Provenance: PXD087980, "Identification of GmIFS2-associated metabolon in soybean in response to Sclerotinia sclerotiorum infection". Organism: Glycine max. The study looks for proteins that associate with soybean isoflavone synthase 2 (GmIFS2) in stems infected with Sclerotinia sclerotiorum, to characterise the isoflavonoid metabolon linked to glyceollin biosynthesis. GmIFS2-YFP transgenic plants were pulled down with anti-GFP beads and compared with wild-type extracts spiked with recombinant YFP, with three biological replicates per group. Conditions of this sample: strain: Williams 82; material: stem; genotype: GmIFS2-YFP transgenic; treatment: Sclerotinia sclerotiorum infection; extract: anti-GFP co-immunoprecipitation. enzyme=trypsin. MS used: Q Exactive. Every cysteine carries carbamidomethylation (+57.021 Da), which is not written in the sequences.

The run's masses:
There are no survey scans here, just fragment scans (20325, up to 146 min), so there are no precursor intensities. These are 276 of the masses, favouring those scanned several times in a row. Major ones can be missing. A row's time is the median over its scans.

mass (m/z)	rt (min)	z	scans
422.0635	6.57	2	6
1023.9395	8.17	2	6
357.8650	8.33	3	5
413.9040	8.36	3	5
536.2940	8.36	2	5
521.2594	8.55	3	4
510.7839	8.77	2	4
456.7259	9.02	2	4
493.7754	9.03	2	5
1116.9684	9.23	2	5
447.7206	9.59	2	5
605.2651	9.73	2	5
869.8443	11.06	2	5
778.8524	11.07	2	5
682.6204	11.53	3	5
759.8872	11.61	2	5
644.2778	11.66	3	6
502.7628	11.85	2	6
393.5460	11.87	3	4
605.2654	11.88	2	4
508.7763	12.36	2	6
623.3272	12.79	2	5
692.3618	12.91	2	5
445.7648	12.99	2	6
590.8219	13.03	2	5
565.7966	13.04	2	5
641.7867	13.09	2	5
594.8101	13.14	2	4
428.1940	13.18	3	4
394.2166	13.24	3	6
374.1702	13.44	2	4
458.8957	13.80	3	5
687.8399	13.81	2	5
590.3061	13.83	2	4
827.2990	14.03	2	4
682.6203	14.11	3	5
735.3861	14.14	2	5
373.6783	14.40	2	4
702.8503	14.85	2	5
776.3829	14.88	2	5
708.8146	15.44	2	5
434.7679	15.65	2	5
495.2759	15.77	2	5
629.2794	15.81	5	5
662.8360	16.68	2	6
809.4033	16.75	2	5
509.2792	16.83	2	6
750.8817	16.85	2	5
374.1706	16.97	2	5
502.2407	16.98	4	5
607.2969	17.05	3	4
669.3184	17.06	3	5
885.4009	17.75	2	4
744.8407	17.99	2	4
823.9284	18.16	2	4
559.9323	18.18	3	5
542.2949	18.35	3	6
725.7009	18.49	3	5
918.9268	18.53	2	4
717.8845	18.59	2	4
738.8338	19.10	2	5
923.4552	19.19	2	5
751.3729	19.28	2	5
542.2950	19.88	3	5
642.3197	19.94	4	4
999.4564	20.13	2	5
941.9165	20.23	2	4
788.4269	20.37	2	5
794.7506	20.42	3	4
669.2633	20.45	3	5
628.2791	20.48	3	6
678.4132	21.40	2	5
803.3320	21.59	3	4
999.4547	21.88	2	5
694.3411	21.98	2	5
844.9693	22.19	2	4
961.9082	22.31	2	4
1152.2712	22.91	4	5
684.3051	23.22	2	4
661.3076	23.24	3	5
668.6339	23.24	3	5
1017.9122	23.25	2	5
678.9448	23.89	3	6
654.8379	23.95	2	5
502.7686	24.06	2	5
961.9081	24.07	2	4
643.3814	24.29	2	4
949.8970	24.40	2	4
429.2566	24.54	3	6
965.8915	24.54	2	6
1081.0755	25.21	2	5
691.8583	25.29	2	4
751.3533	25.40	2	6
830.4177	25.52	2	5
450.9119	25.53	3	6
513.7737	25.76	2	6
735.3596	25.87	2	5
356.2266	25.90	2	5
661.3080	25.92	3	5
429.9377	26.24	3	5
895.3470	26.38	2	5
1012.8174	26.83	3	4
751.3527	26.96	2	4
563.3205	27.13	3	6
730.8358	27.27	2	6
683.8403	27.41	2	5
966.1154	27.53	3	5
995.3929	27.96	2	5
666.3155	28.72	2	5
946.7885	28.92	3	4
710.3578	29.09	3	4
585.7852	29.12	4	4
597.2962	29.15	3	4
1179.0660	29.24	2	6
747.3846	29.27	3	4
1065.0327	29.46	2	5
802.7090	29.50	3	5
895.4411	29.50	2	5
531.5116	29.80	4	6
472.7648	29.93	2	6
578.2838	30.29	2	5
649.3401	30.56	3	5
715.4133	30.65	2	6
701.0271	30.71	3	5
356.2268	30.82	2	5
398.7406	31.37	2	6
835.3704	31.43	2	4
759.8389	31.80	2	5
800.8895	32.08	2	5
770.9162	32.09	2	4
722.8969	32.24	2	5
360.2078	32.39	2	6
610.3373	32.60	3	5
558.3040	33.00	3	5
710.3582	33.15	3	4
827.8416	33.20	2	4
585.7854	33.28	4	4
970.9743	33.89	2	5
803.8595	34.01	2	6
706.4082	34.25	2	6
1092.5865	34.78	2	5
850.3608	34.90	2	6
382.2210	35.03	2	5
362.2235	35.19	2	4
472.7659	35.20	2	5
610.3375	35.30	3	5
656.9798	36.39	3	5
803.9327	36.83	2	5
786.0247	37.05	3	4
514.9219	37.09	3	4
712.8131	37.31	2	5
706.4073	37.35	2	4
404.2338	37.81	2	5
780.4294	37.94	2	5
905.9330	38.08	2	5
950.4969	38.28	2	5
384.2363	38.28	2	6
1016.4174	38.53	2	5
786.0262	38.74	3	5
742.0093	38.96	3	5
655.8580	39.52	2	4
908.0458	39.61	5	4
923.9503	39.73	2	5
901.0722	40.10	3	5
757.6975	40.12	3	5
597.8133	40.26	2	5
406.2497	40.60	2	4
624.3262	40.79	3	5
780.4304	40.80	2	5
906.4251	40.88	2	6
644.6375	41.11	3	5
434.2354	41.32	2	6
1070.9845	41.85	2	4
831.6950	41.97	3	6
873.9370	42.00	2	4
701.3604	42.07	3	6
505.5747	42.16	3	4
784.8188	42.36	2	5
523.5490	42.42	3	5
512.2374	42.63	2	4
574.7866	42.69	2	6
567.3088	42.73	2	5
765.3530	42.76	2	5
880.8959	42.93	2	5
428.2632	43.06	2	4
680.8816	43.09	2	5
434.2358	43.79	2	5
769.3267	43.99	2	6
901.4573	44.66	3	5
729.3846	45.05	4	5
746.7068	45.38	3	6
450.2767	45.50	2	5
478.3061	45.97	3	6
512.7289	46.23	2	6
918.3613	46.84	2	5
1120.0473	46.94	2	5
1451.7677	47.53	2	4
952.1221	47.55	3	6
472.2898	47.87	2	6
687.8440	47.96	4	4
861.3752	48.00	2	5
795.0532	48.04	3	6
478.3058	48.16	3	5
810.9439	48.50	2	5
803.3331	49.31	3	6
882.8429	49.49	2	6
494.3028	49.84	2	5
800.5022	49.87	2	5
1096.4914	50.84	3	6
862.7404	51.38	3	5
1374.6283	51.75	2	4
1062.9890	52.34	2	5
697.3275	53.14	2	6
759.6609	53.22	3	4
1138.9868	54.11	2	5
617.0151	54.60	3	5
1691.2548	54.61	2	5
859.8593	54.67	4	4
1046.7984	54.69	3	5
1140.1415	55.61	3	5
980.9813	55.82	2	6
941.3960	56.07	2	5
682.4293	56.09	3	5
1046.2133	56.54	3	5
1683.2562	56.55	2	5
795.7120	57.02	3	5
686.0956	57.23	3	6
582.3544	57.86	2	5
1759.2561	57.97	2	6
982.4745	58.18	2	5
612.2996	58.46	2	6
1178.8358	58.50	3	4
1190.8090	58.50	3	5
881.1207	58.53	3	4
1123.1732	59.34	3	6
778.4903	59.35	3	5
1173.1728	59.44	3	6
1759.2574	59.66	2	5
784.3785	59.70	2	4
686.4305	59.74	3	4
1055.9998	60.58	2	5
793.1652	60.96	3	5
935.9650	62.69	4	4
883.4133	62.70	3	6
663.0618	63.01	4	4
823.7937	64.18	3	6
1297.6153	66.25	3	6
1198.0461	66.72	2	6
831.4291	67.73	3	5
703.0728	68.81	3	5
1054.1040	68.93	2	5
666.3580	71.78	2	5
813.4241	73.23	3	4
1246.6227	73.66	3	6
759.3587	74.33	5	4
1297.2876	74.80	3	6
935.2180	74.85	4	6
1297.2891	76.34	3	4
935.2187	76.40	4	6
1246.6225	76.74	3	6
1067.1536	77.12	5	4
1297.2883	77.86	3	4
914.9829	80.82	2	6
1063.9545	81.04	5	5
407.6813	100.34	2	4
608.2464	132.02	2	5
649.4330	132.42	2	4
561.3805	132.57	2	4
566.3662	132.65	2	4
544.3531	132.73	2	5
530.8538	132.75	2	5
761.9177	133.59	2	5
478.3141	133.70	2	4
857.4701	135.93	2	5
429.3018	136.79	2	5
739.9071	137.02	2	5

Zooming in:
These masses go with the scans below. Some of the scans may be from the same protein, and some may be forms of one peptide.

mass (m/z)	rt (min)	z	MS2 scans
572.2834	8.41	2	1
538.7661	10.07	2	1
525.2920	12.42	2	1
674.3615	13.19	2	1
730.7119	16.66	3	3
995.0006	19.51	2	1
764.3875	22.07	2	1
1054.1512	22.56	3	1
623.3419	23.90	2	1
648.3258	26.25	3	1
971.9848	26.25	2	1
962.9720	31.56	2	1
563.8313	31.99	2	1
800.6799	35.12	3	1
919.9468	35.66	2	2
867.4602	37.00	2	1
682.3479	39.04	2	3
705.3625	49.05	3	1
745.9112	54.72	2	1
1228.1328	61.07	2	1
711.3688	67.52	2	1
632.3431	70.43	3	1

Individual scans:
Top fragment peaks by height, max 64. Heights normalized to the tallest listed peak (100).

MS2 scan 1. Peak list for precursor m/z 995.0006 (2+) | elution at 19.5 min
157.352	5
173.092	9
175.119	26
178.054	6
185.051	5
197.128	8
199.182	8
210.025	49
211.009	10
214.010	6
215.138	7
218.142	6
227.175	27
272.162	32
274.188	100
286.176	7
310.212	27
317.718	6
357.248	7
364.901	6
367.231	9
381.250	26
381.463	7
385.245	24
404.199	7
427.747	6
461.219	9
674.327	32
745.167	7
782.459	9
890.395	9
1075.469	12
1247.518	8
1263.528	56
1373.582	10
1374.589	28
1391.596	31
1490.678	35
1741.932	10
Interpretation: ILTAVVQGMNASEGNNDVR at M+1 (99%)
From: Importin N-terminal domain-containing protein (LOC100785130, I1KAV1)
Marked peaks: int. TA = 173.092; y(1) = 175.119; int. LT-18 = 197.128; a(2) = 199.182; int. LT = 215.138; b(2) = 227.175; int. TAV = 272.162; y(2) = 274.188; int. LTA = 286.176; b(3)-18 = 310.212; b(4)-18 = 381.250; int. LTAV = 385.245; y(6) = 674.327; y(8) = 890.395; y(10) = 1075.469; y(12) = 1263.528; y(13)-18 = 1373.582; y(13)-18 iso1 = 1374.589; y(13) = 1391.596; y(14) = 1490.678

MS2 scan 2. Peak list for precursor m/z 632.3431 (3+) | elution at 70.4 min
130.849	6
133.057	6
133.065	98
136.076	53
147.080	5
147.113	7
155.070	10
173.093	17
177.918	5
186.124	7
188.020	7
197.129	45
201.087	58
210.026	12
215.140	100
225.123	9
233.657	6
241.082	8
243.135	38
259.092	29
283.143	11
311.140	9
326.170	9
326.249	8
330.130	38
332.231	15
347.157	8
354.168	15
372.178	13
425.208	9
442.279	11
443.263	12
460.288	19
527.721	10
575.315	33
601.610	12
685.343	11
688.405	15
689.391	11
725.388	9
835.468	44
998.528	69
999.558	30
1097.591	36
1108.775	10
Interpretation: ELAEELLVYFIDQGKK (95%)
From: Clathrin heavy chain (LOC100786617, I1JIA0)
Marked peaks: Imm-Y = 136.076; y(1) = 147.113; int. AE-28 = 173.093; int. GK = 186.124; int. AE = 201.087; a(2) = 215.140; b(2)-18 = 225.123; int. EE-18 = 241.082; b(2) = 243.135; int. EE = 259.092; int. YF-28 = 283.143; int. YF = 311.140; int. AEE = 330.130; y(3) = 332.231; int. EEL-18 = 354.168; int. EEL = 372.178; b(4)-18 = 425.208; y(4)-18 = 442.279; y(4)-17 = 443.263; y(4) = 460.288; y(5) = 575.315; b(6) = 685.343; y(6) = 688.405; y(7) = 835.468; y(8) = 998.528; y(9) = 1097.591

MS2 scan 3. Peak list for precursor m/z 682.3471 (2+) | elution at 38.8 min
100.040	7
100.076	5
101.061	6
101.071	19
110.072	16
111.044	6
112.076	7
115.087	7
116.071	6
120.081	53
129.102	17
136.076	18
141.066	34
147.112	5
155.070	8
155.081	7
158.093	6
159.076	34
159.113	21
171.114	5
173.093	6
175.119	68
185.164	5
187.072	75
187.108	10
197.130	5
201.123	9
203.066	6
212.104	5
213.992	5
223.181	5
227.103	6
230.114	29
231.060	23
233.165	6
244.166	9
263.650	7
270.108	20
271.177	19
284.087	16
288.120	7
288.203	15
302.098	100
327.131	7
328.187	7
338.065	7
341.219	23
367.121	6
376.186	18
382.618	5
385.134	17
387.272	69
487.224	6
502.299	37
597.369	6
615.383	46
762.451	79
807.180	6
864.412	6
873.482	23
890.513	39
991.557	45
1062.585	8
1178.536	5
Interpretation: ADDATQFLDVIR (99%)
From: Clathrin heavy chain (LOC100786617, I1JIA0)
Marked peaks: Imm-Q = 101.071; Imm-F = 120.081; int. AT-18 = 155.081; y(1)-17 = 158.093; a(2) = 159.076; int. AT = 173.093; y(1) = 175.119; b(2) = 187.072; int. DD-28 = 203.066; int. TQ-18 = 212.104; int. TQ = 230.114; int. DD = 231.060; int. DAT-18 = 270.108; y(2)-17 = 271.177; b(3)-18 = 284.087; int. DAT = 288.120; y(2) = 288.203; b(3) = 302.098; int. LDV = 328.187; int. FLD = 376.186; y(3) = 387.272; y(4) = 502.299; y(5)-18 = 597.369; y(5) = 615.383; y(6) = 762.451; y(7)-17 = 873.482; y(7) = 890.513; y(8) = 991.557; y(9) = 1062.585

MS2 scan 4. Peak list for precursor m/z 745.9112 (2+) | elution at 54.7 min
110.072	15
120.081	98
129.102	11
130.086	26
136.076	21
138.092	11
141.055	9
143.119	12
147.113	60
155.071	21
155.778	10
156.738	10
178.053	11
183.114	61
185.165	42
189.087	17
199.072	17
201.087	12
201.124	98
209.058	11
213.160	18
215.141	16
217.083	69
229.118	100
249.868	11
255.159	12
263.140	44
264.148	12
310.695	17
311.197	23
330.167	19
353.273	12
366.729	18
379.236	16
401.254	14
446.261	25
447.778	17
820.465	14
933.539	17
Interpretation: VESELLQFVEAVK (90%)
From: ATP synthase subunit O, mitochondrial (LOC100499796, C6SWQ6)
Marked peaks: Imm-F = 120.081; y(1)-18 = 129.102; y(1)-17 = 130.086; y(1) = 147.113; int. ES-28 = 189.087; int. ES-18 = 199.072; int. EA = 201.087; a(2) = 201.124; int. ES = 217.083; b(2) = 229.118; int. SEL = 330.167; y(4) = 446.261; y(7) = 820.465; y(8) = 933.539

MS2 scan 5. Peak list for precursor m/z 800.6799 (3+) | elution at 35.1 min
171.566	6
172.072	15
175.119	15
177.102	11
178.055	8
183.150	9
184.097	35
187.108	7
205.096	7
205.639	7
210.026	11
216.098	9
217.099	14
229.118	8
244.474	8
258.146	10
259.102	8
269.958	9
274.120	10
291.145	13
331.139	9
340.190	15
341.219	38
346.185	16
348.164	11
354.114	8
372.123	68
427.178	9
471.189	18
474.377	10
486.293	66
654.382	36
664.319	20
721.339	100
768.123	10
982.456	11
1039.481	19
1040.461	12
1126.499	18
Interpretation: unassigned
Part of the spectrum fits: GGGFGGGSSFGGGSGFSGGGFGGGGFGGGR (3+, m/z 800.35): b(3) = 172.072; y(1) = 175.119; y(4) = 346.185; y(8) = 664.319; y(9) = 721.339; y(14) = 1126.499

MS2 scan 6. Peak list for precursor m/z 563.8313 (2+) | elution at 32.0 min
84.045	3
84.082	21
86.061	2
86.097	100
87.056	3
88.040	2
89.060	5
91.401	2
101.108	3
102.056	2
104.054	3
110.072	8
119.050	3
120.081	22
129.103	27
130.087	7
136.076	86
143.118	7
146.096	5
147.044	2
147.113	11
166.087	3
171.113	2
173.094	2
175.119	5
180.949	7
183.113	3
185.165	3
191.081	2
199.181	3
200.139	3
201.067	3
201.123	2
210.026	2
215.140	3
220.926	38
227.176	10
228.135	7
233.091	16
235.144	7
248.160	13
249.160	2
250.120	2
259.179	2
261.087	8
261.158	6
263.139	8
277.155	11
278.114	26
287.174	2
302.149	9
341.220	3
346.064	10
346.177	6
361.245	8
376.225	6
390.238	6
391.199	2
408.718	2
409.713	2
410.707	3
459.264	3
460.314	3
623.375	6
Interpretation: YNLIYVITK (99%)
From: Clathrin heavy chain (LOC100786617, I1JIA0)
Marked peaks: Imm-K-17 = 84.082; Imm-L/I = 86.097; Imm-N = 87.056; Imm-K = 101.108; y(1)-18 = 129.103; y(1)-17 = 130.087; Imm-Y = 136.076; y(1) = 147.113; int. LI-28 = 199.181; int. NL-28 = 200.139; int. IT = 215.140; int. LI = 227.176; int. NL = 228.135; int. YV-28 = 235.144; y(2) = 248.160; int. IY-28 = 249.160; a(2) = 250.120; b(2)-17 = 261.087; int. YV = 263.139; int. IY = 277.155; b(2) = 278.114; int. NLI = 341.220; y(3) = 361.245; int. IYV = 376.225; int. LIY = 390.238; b(3) = 391.199; y(4) = 460.314; y(5) = 623.375

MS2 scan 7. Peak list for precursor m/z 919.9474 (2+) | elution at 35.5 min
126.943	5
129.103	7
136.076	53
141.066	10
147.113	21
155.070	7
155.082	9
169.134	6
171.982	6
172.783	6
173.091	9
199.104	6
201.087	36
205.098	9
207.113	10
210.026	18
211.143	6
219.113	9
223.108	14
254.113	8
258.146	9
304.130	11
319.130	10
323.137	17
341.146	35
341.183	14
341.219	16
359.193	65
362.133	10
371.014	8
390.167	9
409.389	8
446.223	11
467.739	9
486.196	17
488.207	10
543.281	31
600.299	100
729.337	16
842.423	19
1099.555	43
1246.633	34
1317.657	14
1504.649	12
Interpretation: EAASYAFGSILEGPSPDK (99%)
From: Importin N-terminal domain-containing protein (LOC100785130, I1KAV1)
Marked peaks: y(1)-18 = 129.103; Imm-Y = 136.076; y(1) = 147.113; int. GP = 155.082; a(2) = 173.091; b(2) = 201.087; int. FG = 205.098; int. AF = 219.113; b(3)-18 = 254.113; int. GSI = 258.146; b(4)-18 = 341.146; y(3)-18 = 341.183; y(3) = 359.193; y(4) = 446.223; y(5) = 543.281; y(6) = 600.299; y(7) = 729.337; y(8) = 842.423; y(11) = 1099.555; y(12) = 1246.633; y(13) = 1317.657

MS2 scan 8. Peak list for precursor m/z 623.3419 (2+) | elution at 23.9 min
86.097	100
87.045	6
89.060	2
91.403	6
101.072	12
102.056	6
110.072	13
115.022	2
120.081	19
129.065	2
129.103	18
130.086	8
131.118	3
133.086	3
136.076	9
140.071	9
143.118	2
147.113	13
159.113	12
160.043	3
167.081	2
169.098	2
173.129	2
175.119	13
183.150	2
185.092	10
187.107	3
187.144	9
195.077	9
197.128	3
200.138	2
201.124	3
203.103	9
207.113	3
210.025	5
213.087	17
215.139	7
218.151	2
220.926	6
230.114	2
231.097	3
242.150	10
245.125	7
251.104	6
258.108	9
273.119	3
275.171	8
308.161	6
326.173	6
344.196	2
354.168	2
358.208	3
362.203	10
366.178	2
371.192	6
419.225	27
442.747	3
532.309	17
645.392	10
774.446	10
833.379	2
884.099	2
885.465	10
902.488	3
Interpretation: ETLQEIIGSGAK (99%)
From: ATP synthase subunit O, mitochondrial (LOC100499796, C6SWQ6)
Marked peaks: Imm-L/I = 86.097; Imm-Q = 101.072; a(1) = 102.056; int. GA = 129.065; y(1)-18 = 129.103; y(1)-17 = 130.086; y(1) = 147.113; int. TL-28 = 187.144; int. TL-18 = 197.128; y(2)-18 = 200.138; y(2)-17 = 201.124; a(2) = 203.103; b(2)-18 = 213.087; int. TL = 215.139; y(2) = 218.151; int. QE-28 = 230.114; b(2) = 231.097; int. LQ = 242.150; int. QE = 258.108; int. GSGA = 273.119; y(3) = 275.171; b(3)-18 = 326.173; y(4)-18 = 344.196; y(4) = 362.203; int. LQE = 371.192; y(5) = 419.225; y(9)-18^2 = 442.747; y(6) = 532.309; y(7) = 645.392; y(9)-17 = 885.465; y(9) = 902.488

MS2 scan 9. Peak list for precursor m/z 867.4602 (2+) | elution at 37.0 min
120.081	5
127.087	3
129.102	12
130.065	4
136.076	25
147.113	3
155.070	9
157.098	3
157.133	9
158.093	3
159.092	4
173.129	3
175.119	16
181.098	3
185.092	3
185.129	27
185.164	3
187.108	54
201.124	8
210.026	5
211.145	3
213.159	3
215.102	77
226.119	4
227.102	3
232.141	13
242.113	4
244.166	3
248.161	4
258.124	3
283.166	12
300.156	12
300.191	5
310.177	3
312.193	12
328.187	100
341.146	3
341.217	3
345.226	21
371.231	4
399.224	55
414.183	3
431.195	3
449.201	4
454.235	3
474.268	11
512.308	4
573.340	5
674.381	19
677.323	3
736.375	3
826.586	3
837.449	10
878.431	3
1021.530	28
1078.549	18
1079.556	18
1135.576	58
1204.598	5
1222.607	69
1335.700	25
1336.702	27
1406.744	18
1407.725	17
Interpretation: DVIALSGGPSYTVELGR (99%)
From: Peroxidase (LOC100819937, I1MVN5)
Marked peaks: Imm-Y = 136.076; int. PS-28 = 157.098; int. IA-28 = 157.133; y(1)-17 = 158.093; int. LS-28 = 173.129; y(1) = 175.119; int. PS = 185.092; int. IA = 185.129; int. VI-28 = 185.164; a(2) = 187.108; int. LS = 201.124; int. VI = 213.159; b(2) = 215.102; y(2) = 232.141; int. GPS = 242.113; int. ELG = 300.156; a(3) = 300.191; b(3)-18 = 310.177; b(3) = 328.187; y(3) = 345.226; a(4) = 371.231; b(4) = 399.224; int. PSYT = 449.201; y(8)-17^2 = 454.235; y(4) = 474.268; b(5) = 512.308; y(5) = 573.340; y(6) = 674.381; y(7) = 837.449; y(9) = 1021.530; y(10) = 1078.549; y(10) iso1 = 1079.556; y(11) = 1135.576; y(12)-18 = 1204.598; y(12) = 1222.607; y(13) = 1335.700; y(13) iso1 = 1336.702; y(14) = 1406.744

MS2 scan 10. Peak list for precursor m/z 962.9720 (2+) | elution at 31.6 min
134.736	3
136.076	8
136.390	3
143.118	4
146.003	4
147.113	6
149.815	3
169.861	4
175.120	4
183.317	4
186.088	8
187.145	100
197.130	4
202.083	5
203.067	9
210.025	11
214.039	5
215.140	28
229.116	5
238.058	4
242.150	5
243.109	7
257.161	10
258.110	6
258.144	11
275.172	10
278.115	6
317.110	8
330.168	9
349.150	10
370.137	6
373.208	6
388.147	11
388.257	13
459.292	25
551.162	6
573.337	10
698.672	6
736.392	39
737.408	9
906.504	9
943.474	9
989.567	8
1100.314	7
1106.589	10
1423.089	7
Interpretation: TIDSNASEAEGIYNALQK at M+1 (99%)
From: Uncharacterized protein (LOC100807267, I1KZJ0)
Marked peaks: Imm-Y = 136.076; y(1) = 147.113; int. NA = 186.088; a(2) = 187.145; b(2)-18 = 197.130; int. SN = 202.083; int. DS = 203.067; b(2) = 215.140; int. LQ = 242.150; y(2)-18 = 257.161; int. AEG = 258.110; y(2)-17 = 258.144; y(2) = 275.172; int. YN = 278.115; int. DSN = 317.110; b(3) = 330.168; int. YNA = 349.150; int. DSNA = 388.147; y(3) = 388.257; y(4) = 459.292; y(5) = 573.337; y(8) = 906.504; y(10) = 1106.589

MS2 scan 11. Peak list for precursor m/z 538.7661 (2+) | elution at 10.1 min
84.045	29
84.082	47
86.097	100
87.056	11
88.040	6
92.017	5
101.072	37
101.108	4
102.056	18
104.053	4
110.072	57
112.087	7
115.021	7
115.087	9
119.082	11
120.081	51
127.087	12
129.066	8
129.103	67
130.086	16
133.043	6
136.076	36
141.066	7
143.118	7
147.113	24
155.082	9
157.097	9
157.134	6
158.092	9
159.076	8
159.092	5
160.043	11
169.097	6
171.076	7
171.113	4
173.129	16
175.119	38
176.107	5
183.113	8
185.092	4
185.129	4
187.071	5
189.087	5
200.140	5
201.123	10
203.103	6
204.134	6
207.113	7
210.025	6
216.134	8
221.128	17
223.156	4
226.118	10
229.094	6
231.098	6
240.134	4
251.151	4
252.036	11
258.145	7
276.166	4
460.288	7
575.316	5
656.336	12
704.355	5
Interpretation: VGTDEDALTR (99%)
From: Annexin (LOC100784424, A0A0R0GZF0)
Marked peaks: Imm-E-18 = 84.045; Imm-L/I = 86.097; Imm-D = 88.040; Imm-E = 102.056; Imm-R-17 = 112.087; a(2) = 129.103; b(2) = 157.097; y(1)-17 = 158.092; y(1) = 175.119; b(3)-18 = 240.134; b(3) = 258.145; y(2) = 276.166; y(4) = 460.288; y(5) = 575.316; y(6) = 704.355

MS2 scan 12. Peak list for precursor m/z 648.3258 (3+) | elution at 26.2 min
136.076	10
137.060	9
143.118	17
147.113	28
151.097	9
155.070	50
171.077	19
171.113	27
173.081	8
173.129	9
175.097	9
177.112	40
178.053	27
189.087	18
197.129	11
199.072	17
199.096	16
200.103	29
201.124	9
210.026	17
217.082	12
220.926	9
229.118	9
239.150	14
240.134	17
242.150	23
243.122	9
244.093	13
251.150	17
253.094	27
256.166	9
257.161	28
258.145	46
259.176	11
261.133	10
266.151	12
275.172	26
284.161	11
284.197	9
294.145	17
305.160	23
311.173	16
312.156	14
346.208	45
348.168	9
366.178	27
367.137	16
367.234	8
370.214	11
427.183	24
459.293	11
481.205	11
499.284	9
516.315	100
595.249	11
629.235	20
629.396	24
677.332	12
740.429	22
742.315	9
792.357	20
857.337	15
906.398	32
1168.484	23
Interpretation: ESIDLHDNFDQIGLAQK (99%)
From: Clathrin heavy chain (LOC100786617, I1JIA0)
Marked peaks: int. IG-28 = 143.118; y(1) = 147.113; int. IG = 171.113; int. SI-28 = 173.129; a(2) = 189.087; b(2)-18 = 199.072; int. AQ = 200.103; int. SI = 201.124; b(2) = 217.082; int. ID = 229.118; int. QI = 242.150; int. DQ = 244.093; int. LH = 251.150; int. HD = 253.094; y(2)-18 = 257.161; y(2)-17 = 258.145; y(2) = 275.172; int. IGL = 284.197; b(3)-18 = 312.156; y(3) = 346.208; b(6)^2 = 348.168; int. DLH = 366.178; int. HDN = 367.137; b(4)-18 = 427.183; y(4) = 459.293; int. DLHD = 481.205; y(5)-17 = 499.284; y(5) = 516.315; y(6) = 629.396; b(6)-18 = 677.332; y(7)-17 = 740.429; b(7)-18 = 792.357; b(8)-18 = 906.398; b(10)-18 = 1168.484

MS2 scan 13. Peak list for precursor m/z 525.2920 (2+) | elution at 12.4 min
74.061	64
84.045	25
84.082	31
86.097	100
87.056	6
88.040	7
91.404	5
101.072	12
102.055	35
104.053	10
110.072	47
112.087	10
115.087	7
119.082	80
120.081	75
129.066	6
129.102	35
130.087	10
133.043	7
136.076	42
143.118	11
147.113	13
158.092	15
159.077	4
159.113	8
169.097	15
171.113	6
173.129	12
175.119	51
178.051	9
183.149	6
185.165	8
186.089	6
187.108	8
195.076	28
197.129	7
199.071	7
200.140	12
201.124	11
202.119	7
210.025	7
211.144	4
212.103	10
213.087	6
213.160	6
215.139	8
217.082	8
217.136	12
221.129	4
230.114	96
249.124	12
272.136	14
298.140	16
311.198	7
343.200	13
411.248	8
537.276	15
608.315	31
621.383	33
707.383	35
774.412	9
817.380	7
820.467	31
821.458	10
Interpretation: TQLVATFNR (99%)
From: Annexin (LOC100784424, A0A0R0GZF0)
Marked peaks: a(1) = 74.061; Imm-Q-17 = 84.045; Imm-L/I = 86.097; Imm-N = 87.056; Imm-Q = 101.072; Imm-R-17 = 112.087; Imm-F = 120.081; int. VA-28 = 143.118; y(1)-17 = 158.092; int. VA = 171.113; y(1) = 175.119; int. LV-28 = 185.165; a(2) = 202.119; b(2)-18 = 212.103; b(2)-17 = 213.087; int. LV = 213.160; int. TF-28 = 221.129; b(2) = 230.114; int. TF = 249.124; y(2)-17 = 272.136; b(3) = 343.200; y(4) = 537.276; y(5) = 608.315; y(6) = 707.383; y(7) = 820.467

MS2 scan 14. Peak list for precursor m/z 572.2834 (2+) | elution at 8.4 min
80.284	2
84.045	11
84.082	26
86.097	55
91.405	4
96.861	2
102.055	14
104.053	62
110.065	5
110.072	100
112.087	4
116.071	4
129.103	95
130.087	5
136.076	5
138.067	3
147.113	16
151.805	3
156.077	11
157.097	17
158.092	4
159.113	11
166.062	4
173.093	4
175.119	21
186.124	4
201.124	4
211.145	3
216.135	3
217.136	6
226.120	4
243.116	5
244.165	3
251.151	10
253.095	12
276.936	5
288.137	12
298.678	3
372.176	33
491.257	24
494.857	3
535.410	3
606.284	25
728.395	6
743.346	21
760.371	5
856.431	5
Interpretation: GVMIHDSQTR (99%)
From: Alcohol dehydrogenase 1 (LOC100801918, A0A0R0JL19)
Marked peaks: Imm-Q-17 = 84.045; Imm-L/I = 86.097; Imm-M = 104.053; Imm-H = 110.072; Imm-R-17 = 112.087; a(2) = 129.103; b(2) = 157.097; y(1)-17 = 158.092; y(1) = 175.119; int. IH = 251.151; int. HD = 253.095; b(3) = 288.137; y(6)^2 = 372.176; y(4) = 491.257; y(5) = 606.284; y(6) = 743.346; y(7) = 856.431

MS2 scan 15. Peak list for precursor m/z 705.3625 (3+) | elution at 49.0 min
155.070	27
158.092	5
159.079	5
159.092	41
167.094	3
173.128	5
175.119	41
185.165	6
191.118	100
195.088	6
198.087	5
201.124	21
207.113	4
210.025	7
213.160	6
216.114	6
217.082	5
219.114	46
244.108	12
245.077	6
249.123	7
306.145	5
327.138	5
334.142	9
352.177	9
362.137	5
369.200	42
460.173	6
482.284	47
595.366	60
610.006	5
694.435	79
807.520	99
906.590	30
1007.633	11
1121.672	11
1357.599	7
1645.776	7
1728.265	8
Interpretation: AFEGWGTDENTVIVILGHR (99%)
From: Annexin (LOC100784424, A0A0R0GZF0)
Marked peaks: y(1)-17 = 158.092; Imm-W = 159.092; int. GH-28 = 167.094; int. TV-28 = 173.128; y(1) = 175.119; int. VI-28 = 185.165; a(2) = 191.118; int. GH = 195.088; int. TV = 201.124; int. VI = 213.160; int. GW-28 = 216.114; int. TD = 217.082; b(2) = 219.114; int. GW = 244.108; int. DE = 245.077; int. FEG = 334.142; y(3)-17 = 352.177; y(3) = 369.200; y(4) = 482.284; y(5) = 595.366; y(6) = 694.435; y(7) = 807.520; y(8) = 906.590; y(9) = 1007.633; y(10) = 1121.672

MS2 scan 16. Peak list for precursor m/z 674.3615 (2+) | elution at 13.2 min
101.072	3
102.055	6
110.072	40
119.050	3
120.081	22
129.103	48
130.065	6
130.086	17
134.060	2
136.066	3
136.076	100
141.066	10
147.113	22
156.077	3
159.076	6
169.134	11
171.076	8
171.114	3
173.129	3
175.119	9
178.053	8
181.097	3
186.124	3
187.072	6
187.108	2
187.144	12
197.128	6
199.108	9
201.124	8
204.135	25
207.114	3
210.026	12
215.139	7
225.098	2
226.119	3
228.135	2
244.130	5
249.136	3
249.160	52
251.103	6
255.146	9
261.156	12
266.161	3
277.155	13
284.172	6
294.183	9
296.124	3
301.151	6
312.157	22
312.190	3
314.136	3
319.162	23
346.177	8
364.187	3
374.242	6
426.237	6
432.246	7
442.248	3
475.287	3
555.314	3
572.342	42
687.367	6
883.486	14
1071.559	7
Interpretation: IYSTPVDPTLNK (99%)
From: Peroxidase (LOC100819937, I1MVN5)
Marked peaks: y(1)-18 = 129.103; y(1)-17 = 130.086; Imm-Y = 136.076; y(1) = 147.113; int. PV-28 = 169.134; int. TP-28 = 171.114; int. TP-18 = 181.097; int. TL-28 = 187.144; int. PV = 197.128; int. TP = 199.108; int. TL = 215.139; int. LN = 228.135; y(2)-17 = 244.130; a(2) = 249.160; int. YS = 251.103; y(2) = 261.156; b(2) = 277.155; int. PTL-18 = 294.183; int. DPT-18 = 296.124; int. PVD = 312.157; int. PTL = 312.190; int. DPT = 314.136; b(3)-18 = 346.177; b(3) = 364.187; y(3) = 374.242; int. PTLN = 426.237; y(8)^2 = 442.248; y(4) = 475.287; y(5)-17 = 555.314; y(5) = 572.342; y(6) = 687.367; y(8) = 883.486; y(10) = 1071.559

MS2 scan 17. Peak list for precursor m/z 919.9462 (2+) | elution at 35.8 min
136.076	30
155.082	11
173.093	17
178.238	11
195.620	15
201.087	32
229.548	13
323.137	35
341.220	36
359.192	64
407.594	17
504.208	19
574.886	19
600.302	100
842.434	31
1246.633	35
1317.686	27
The same precursor as scan 7 and at about the same time. Recurring here: that scan's b(2), y(3), y(6), y(8), y(12) and y(13).
Interpretation: EAASYAFGSILEGPSPDK (90%)
From: Importin N-terminal domain-containing protein (LOC100785130, I1KAV1)
Marked peaks: Imm-Y = 136.076; int. GP = 155.082; a(2) = 173.093; b(2) = 201.087; y(3) = 359.192; b(5)-18 = 504.208; y(6) = 600.302; y(8) = 842.434; y(12) = 1246.633; y(13) = 1317.686

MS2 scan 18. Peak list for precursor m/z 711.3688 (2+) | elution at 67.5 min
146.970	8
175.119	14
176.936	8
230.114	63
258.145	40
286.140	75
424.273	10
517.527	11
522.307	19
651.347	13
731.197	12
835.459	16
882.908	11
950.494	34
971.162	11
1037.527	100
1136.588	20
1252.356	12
Interpretation: DGLVSDAIESFIR (99%)
From: Clathrin heavy chain (LOC100786617, I1JIA0)
Marked peaks: y(1) = 175.119; a(3) = 258.145; b(3) = 286.140; y(4) = 522.307; y(5) = 651.347; y(8) = 950.494; y(9) = 1037.527; y(10) = 1136.588

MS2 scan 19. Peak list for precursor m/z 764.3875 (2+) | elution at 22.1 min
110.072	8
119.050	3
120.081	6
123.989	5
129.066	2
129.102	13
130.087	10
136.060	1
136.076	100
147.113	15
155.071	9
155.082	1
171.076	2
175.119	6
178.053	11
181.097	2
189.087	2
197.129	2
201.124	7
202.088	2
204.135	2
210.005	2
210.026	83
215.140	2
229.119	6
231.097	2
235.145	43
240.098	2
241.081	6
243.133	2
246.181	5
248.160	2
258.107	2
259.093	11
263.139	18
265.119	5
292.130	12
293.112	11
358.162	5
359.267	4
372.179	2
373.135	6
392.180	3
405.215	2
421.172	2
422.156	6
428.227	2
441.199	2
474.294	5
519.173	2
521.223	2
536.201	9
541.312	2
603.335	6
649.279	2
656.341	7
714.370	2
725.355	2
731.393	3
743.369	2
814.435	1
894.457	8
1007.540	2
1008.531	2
Interpretation: VYEEIYQEDLVK (99%)
From: Annexin (LOC100784424, A0A0R0GZF0)
Marked peaks: y(1)-18 = 129.102; y(1)-17 = 130.087; Imm-Y = 136.076; y(1) = 147.113; int. DL-28 = 201.124; int. EI-28 = 215.140; int. DL = 229.119; int. EE-28 = 231.097; a(2) = 235.145; int. QE-18 = 240.098; int. EE-18 = 241.081; int. EI = 243.133; y(2) = 246.181; int. QE = 258.107; int. EE = 259.093; b(2) = 263.139; int. YE-28 = 265.119; int. YQ = 292.130; int. YE = 293.112; int. EDL = 358.162; y(3) = 359.267; int. EEI = 372.179; int. QED = 373.135; b(3) = 392.180; int. IYQ = 405.215; int. YQE = 421.172; int. YEE = 422.156; y(4) = 474.294; b(4) = 521.223; int. YQED = 536.201; y(5) = 603.335; y(6)-17 = 714.370; y(6) = 731.393; y(7) = 894.457; y(8) = 1007.540

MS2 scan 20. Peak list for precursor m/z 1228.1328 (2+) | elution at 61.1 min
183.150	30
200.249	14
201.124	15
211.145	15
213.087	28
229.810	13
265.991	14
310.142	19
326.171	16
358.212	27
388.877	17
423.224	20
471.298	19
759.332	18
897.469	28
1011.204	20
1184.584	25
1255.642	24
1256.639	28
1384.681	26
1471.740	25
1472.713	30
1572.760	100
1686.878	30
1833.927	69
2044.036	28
Interpretation: ISPDPIFLTSEATSVGGFYAINR (90%)
From: Clathrin heavy chain (LOC100786617, I1JIA0)
Marked peaks: b(2) = 201.124; int. PDP = 310.142; int. DPI = 326.171; int. PIF = 358.212; int. PDPI = 423.224; int. PIFL = 471.298; y(8) = 897.469; y(11) = 1184.584; y(12) = 1255.642; y(12) iso1 = 1256.639; y(13) = 1384.681; y(14) = 1471.740; y(15) = 1572.760

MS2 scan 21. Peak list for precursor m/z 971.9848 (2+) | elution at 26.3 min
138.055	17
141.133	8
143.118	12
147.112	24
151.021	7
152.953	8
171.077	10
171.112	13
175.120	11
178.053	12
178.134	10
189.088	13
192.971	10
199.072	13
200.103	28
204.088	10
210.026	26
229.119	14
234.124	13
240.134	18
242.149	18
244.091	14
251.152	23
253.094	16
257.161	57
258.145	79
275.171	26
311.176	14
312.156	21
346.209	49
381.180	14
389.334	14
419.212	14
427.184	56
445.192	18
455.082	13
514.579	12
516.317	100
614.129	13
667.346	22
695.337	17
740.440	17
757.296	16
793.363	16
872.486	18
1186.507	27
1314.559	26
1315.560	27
Same neutral mass as scan 12, in a different charge state and at about the same time. The peaks in common include scan 12's y(1), y(2), y(3) and y(5).
Interpretation: ESIDLHDNFDQIGLAQK (99%)
From: Clathrin heavy chain (LOC100786617, I1JIA0)
Marked peaks: int. IG-28 = 143.118; y(1) = 147.112; int. IG = 171.112; a(2) = 189.088; b(2)-18 = 199.072; int. AQ = 200.103; int. ID = 229.119; int. QI = 242.149; int. DQ = 244.091; int. LH = 251.152; int. HD = 253.094; y(2)-18 = 257.161; y(2)-17 = 258.145; y(2) = 275.171; b(3)-18 = 312.156; y(3) = 346.209; b(4)-18 = 427.184; b(4) = 445.192; y(5) = 516.317; a(6) = 667.346; b(6) = 695.337; y(7)-17 = 740.440; y(8) = 872.486; b(10) = 1186.507; b(11) = 1314.559; b(11) iso1 = 1315.560

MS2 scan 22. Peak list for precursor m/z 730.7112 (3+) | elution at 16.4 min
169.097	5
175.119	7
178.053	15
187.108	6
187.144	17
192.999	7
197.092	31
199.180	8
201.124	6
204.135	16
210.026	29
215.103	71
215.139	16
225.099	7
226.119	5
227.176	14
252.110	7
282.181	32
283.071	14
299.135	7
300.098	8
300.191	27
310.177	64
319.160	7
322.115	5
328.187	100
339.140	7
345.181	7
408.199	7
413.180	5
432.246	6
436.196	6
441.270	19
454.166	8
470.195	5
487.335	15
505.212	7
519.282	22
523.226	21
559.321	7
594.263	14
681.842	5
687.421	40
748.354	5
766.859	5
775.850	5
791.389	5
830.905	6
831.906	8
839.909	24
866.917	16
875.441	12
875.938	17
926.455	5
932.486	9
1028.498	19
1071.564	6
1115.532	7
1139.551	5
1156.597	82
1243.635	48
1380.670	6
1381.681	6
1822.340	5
Interpretation: [Acetyl]-ATLIAPSNHSPQEDAEALRK (99%)
From: Annexin (LOC100784424, A0A0R0GZF0)
Marked peaks: int. AP = 169.097; a(2) = 187.108; int. TL-28 = 187.144; b(2)-18 = 197.092; int. LI-28 = 199.180; b(2) = 215.103; int. TL = 215.139; int. HS = 225.099; int. PQ = 226.119; int. LI = 227.176; int. NH = 252.110; int. IAP = 282.181; int. PSN = 299.135; a(3) = 300.191; b(3)-18 = 310.177; b(3) = 328.187; int. SNH = 339.140; int. PSNH = 436.196; b(4) = 441.270; y(4) = 487.335; int. PSNHS = 523.226; y(12)-18^2 = 681.842; y(6) = 687.421; y(14)^2 = 791.389; y(15)-18^2 = 830.905; y(15)^2 = 839.909; y(16)-17^2 = 866.917; y(16)^2 = 875.441; y(16)^2 iso1 = 875.938; y(10)-17 = 1139.551; y(10) = 1156.597; y(11) = 1243.635; y(12) = 1380.670; y(12) iso1 = 1381.681

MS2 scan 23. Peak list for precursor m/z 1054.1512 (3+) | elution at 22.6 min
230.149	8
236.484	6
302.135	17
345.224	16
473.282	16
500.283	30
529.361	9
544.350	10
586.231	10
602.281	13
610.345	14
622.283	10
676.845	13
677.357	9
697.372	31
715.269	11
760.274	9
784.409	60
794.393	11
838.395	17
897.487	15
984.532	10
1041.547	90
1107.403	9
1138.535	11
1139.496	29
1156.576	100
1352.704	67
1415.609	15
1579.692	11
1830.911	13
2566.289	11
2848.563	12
Interpretation: SDVSNVVHGDEFEYNDPVDGSISSHQGIR at M+1 (98%)
From: phosphoglucomutase (alpha-D-glucose-1,6-bisphosphate-dependent) (LOC100802789, I1K5M9)
Marked peaks: b(3) = 302.135; y(3) = 345.224; y(4) = 473.282; b(6) = 602.281; y(5) = 610.345; y(13)^2 = 676.845; y(6) = 697.372; y(7) = 784.409; b(8) = 838.395; y(8) = 897.487; y(9) = 984.532; y(10) = 1041.547; b(11) = 1139.496; y(11) = 1156.576; y(13) = 1352.704; b(13) = 1415.609

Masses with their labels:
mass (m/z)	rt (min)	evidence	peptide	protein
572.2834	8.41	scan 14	GVMIHDSQTR	Alcohol dehydrogenase 1 (A0A0R0JL19)
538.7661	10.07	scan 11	VGTDEDALTR	Annexin (A0A0R0GZF0)
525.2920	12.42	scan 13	TQLVATFNR	Annexin (A0A0R0GZF0)
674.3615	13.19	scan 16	IYSTPVDPTLNK	Peroxidase (I1MVN5)
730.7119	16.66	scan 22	[Acetyl]-ATLIAPSNHSPQEDAEALRK	Annexin (A0A0R0GZF0)
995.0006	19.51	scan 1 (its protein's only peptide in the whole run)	ILTAVVQGMNASEGNNDVR at M+1	Importin N-terminal domain-containing protein (I1KAV1) (rests on one peptide)
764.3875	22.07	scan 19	VYEEIYQEDLVK	Annexin (A0A0R0GZF0)
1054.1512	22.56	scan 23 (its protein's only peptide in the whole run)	SDVSNVVHGDEFEYNDPVDGSISSHQGIR at M+1	phosphoglucomutase (alpha-D-glucose-1,6-bisphosphate-dependent) (I1K5M9) (rests on one peptide)
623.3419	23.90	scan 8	ETLQEIIGSGAK	ATP synthase subunit O, mitochondrial (C6SWQ6)
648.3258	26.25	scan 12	ESIDLHDNFDQIGLAQK	Clathrin heavy chain (I1JIA0)
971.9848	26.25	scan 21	ESIDLHDNFDQIGLAQK	Clathrin heavy chain (I1JIA0)
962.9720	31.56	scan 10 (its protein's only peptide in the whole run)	TIDSNASEAEGIYNALQK at M+1	Uncharacterized protein (I1KZJ0) (rests on one peptide)
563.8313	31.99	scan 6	YNLIYVITK	Clathrin heavy chain (I1JIA0)
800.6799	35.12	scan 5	not assigned	-
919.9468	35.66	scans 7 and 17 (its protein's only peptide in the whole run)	EAASYAFGSILEGPSPDK	Importin N-terminal domain-containing protein (I1KAV1) (rests on one peptide)
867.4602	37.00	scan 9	DVIALSGGPSYTVELGR	Peroxidase (I1MVN5)
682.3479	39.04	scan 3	ADDATQFLDVIR	Clathrin heavy chain (I1JIA0)
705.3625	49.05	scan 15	AFEGWGTDENTVIVILGHR	Annexin (A0A0R0GZF0)
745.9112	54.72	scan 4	VESELLQFVEAVK	ATP synthase subunit O, mitochondrial (C6SWQ6)
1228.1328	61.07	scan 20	ISPDPIFLTSEATSVGGFYAINR	Clathrin heavy chain (I1JIA0)
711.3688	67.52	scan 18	DGLVSDAIESFIR	Clathrin heavy chain (I1JIA0)
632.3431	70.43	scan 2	ELAEELLVYFIDQGKK	Clathrin heavy chain (I1JIA0)

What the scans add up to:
- Scans 1, 7 and 17: 2 peptides of Importin N-terminal domain-containing protein (LOC100785130, I1KAV1). These scans cover residues 175-193 and 385-402 of its 871 residues.
- Scans 2, 3, 6, 12, 18, 20 and 21: 6 peptides of Clathrin heavy chain (LOC100786617, I1JIA0). These scans cover residues 283-291, 311-333, 1132-1156, 1496-1512 and 1562-1577 of its 1707 residues.
- Scans 4 and 8: 2 peptides of ATP synthase subunit O, mitochondrial (LOC100499796, C6SWQ6). These scans cover residues 84-96 and 186-197 of its 245 residues.
- Scans 9 and 16: 2 peptides of Peroxidase (LOC100819937, I1MVN5). These scans cover residues 136-152 and 212-223 of its 325 residues.
- Scans 11, 13, 15, 19 and 22: 5 peptides of Annexin (LOC100784424, A0A0R0GZF0). These scans cover residues 2-40, 51-62, 197-205 and 255-264 of its 313 residues.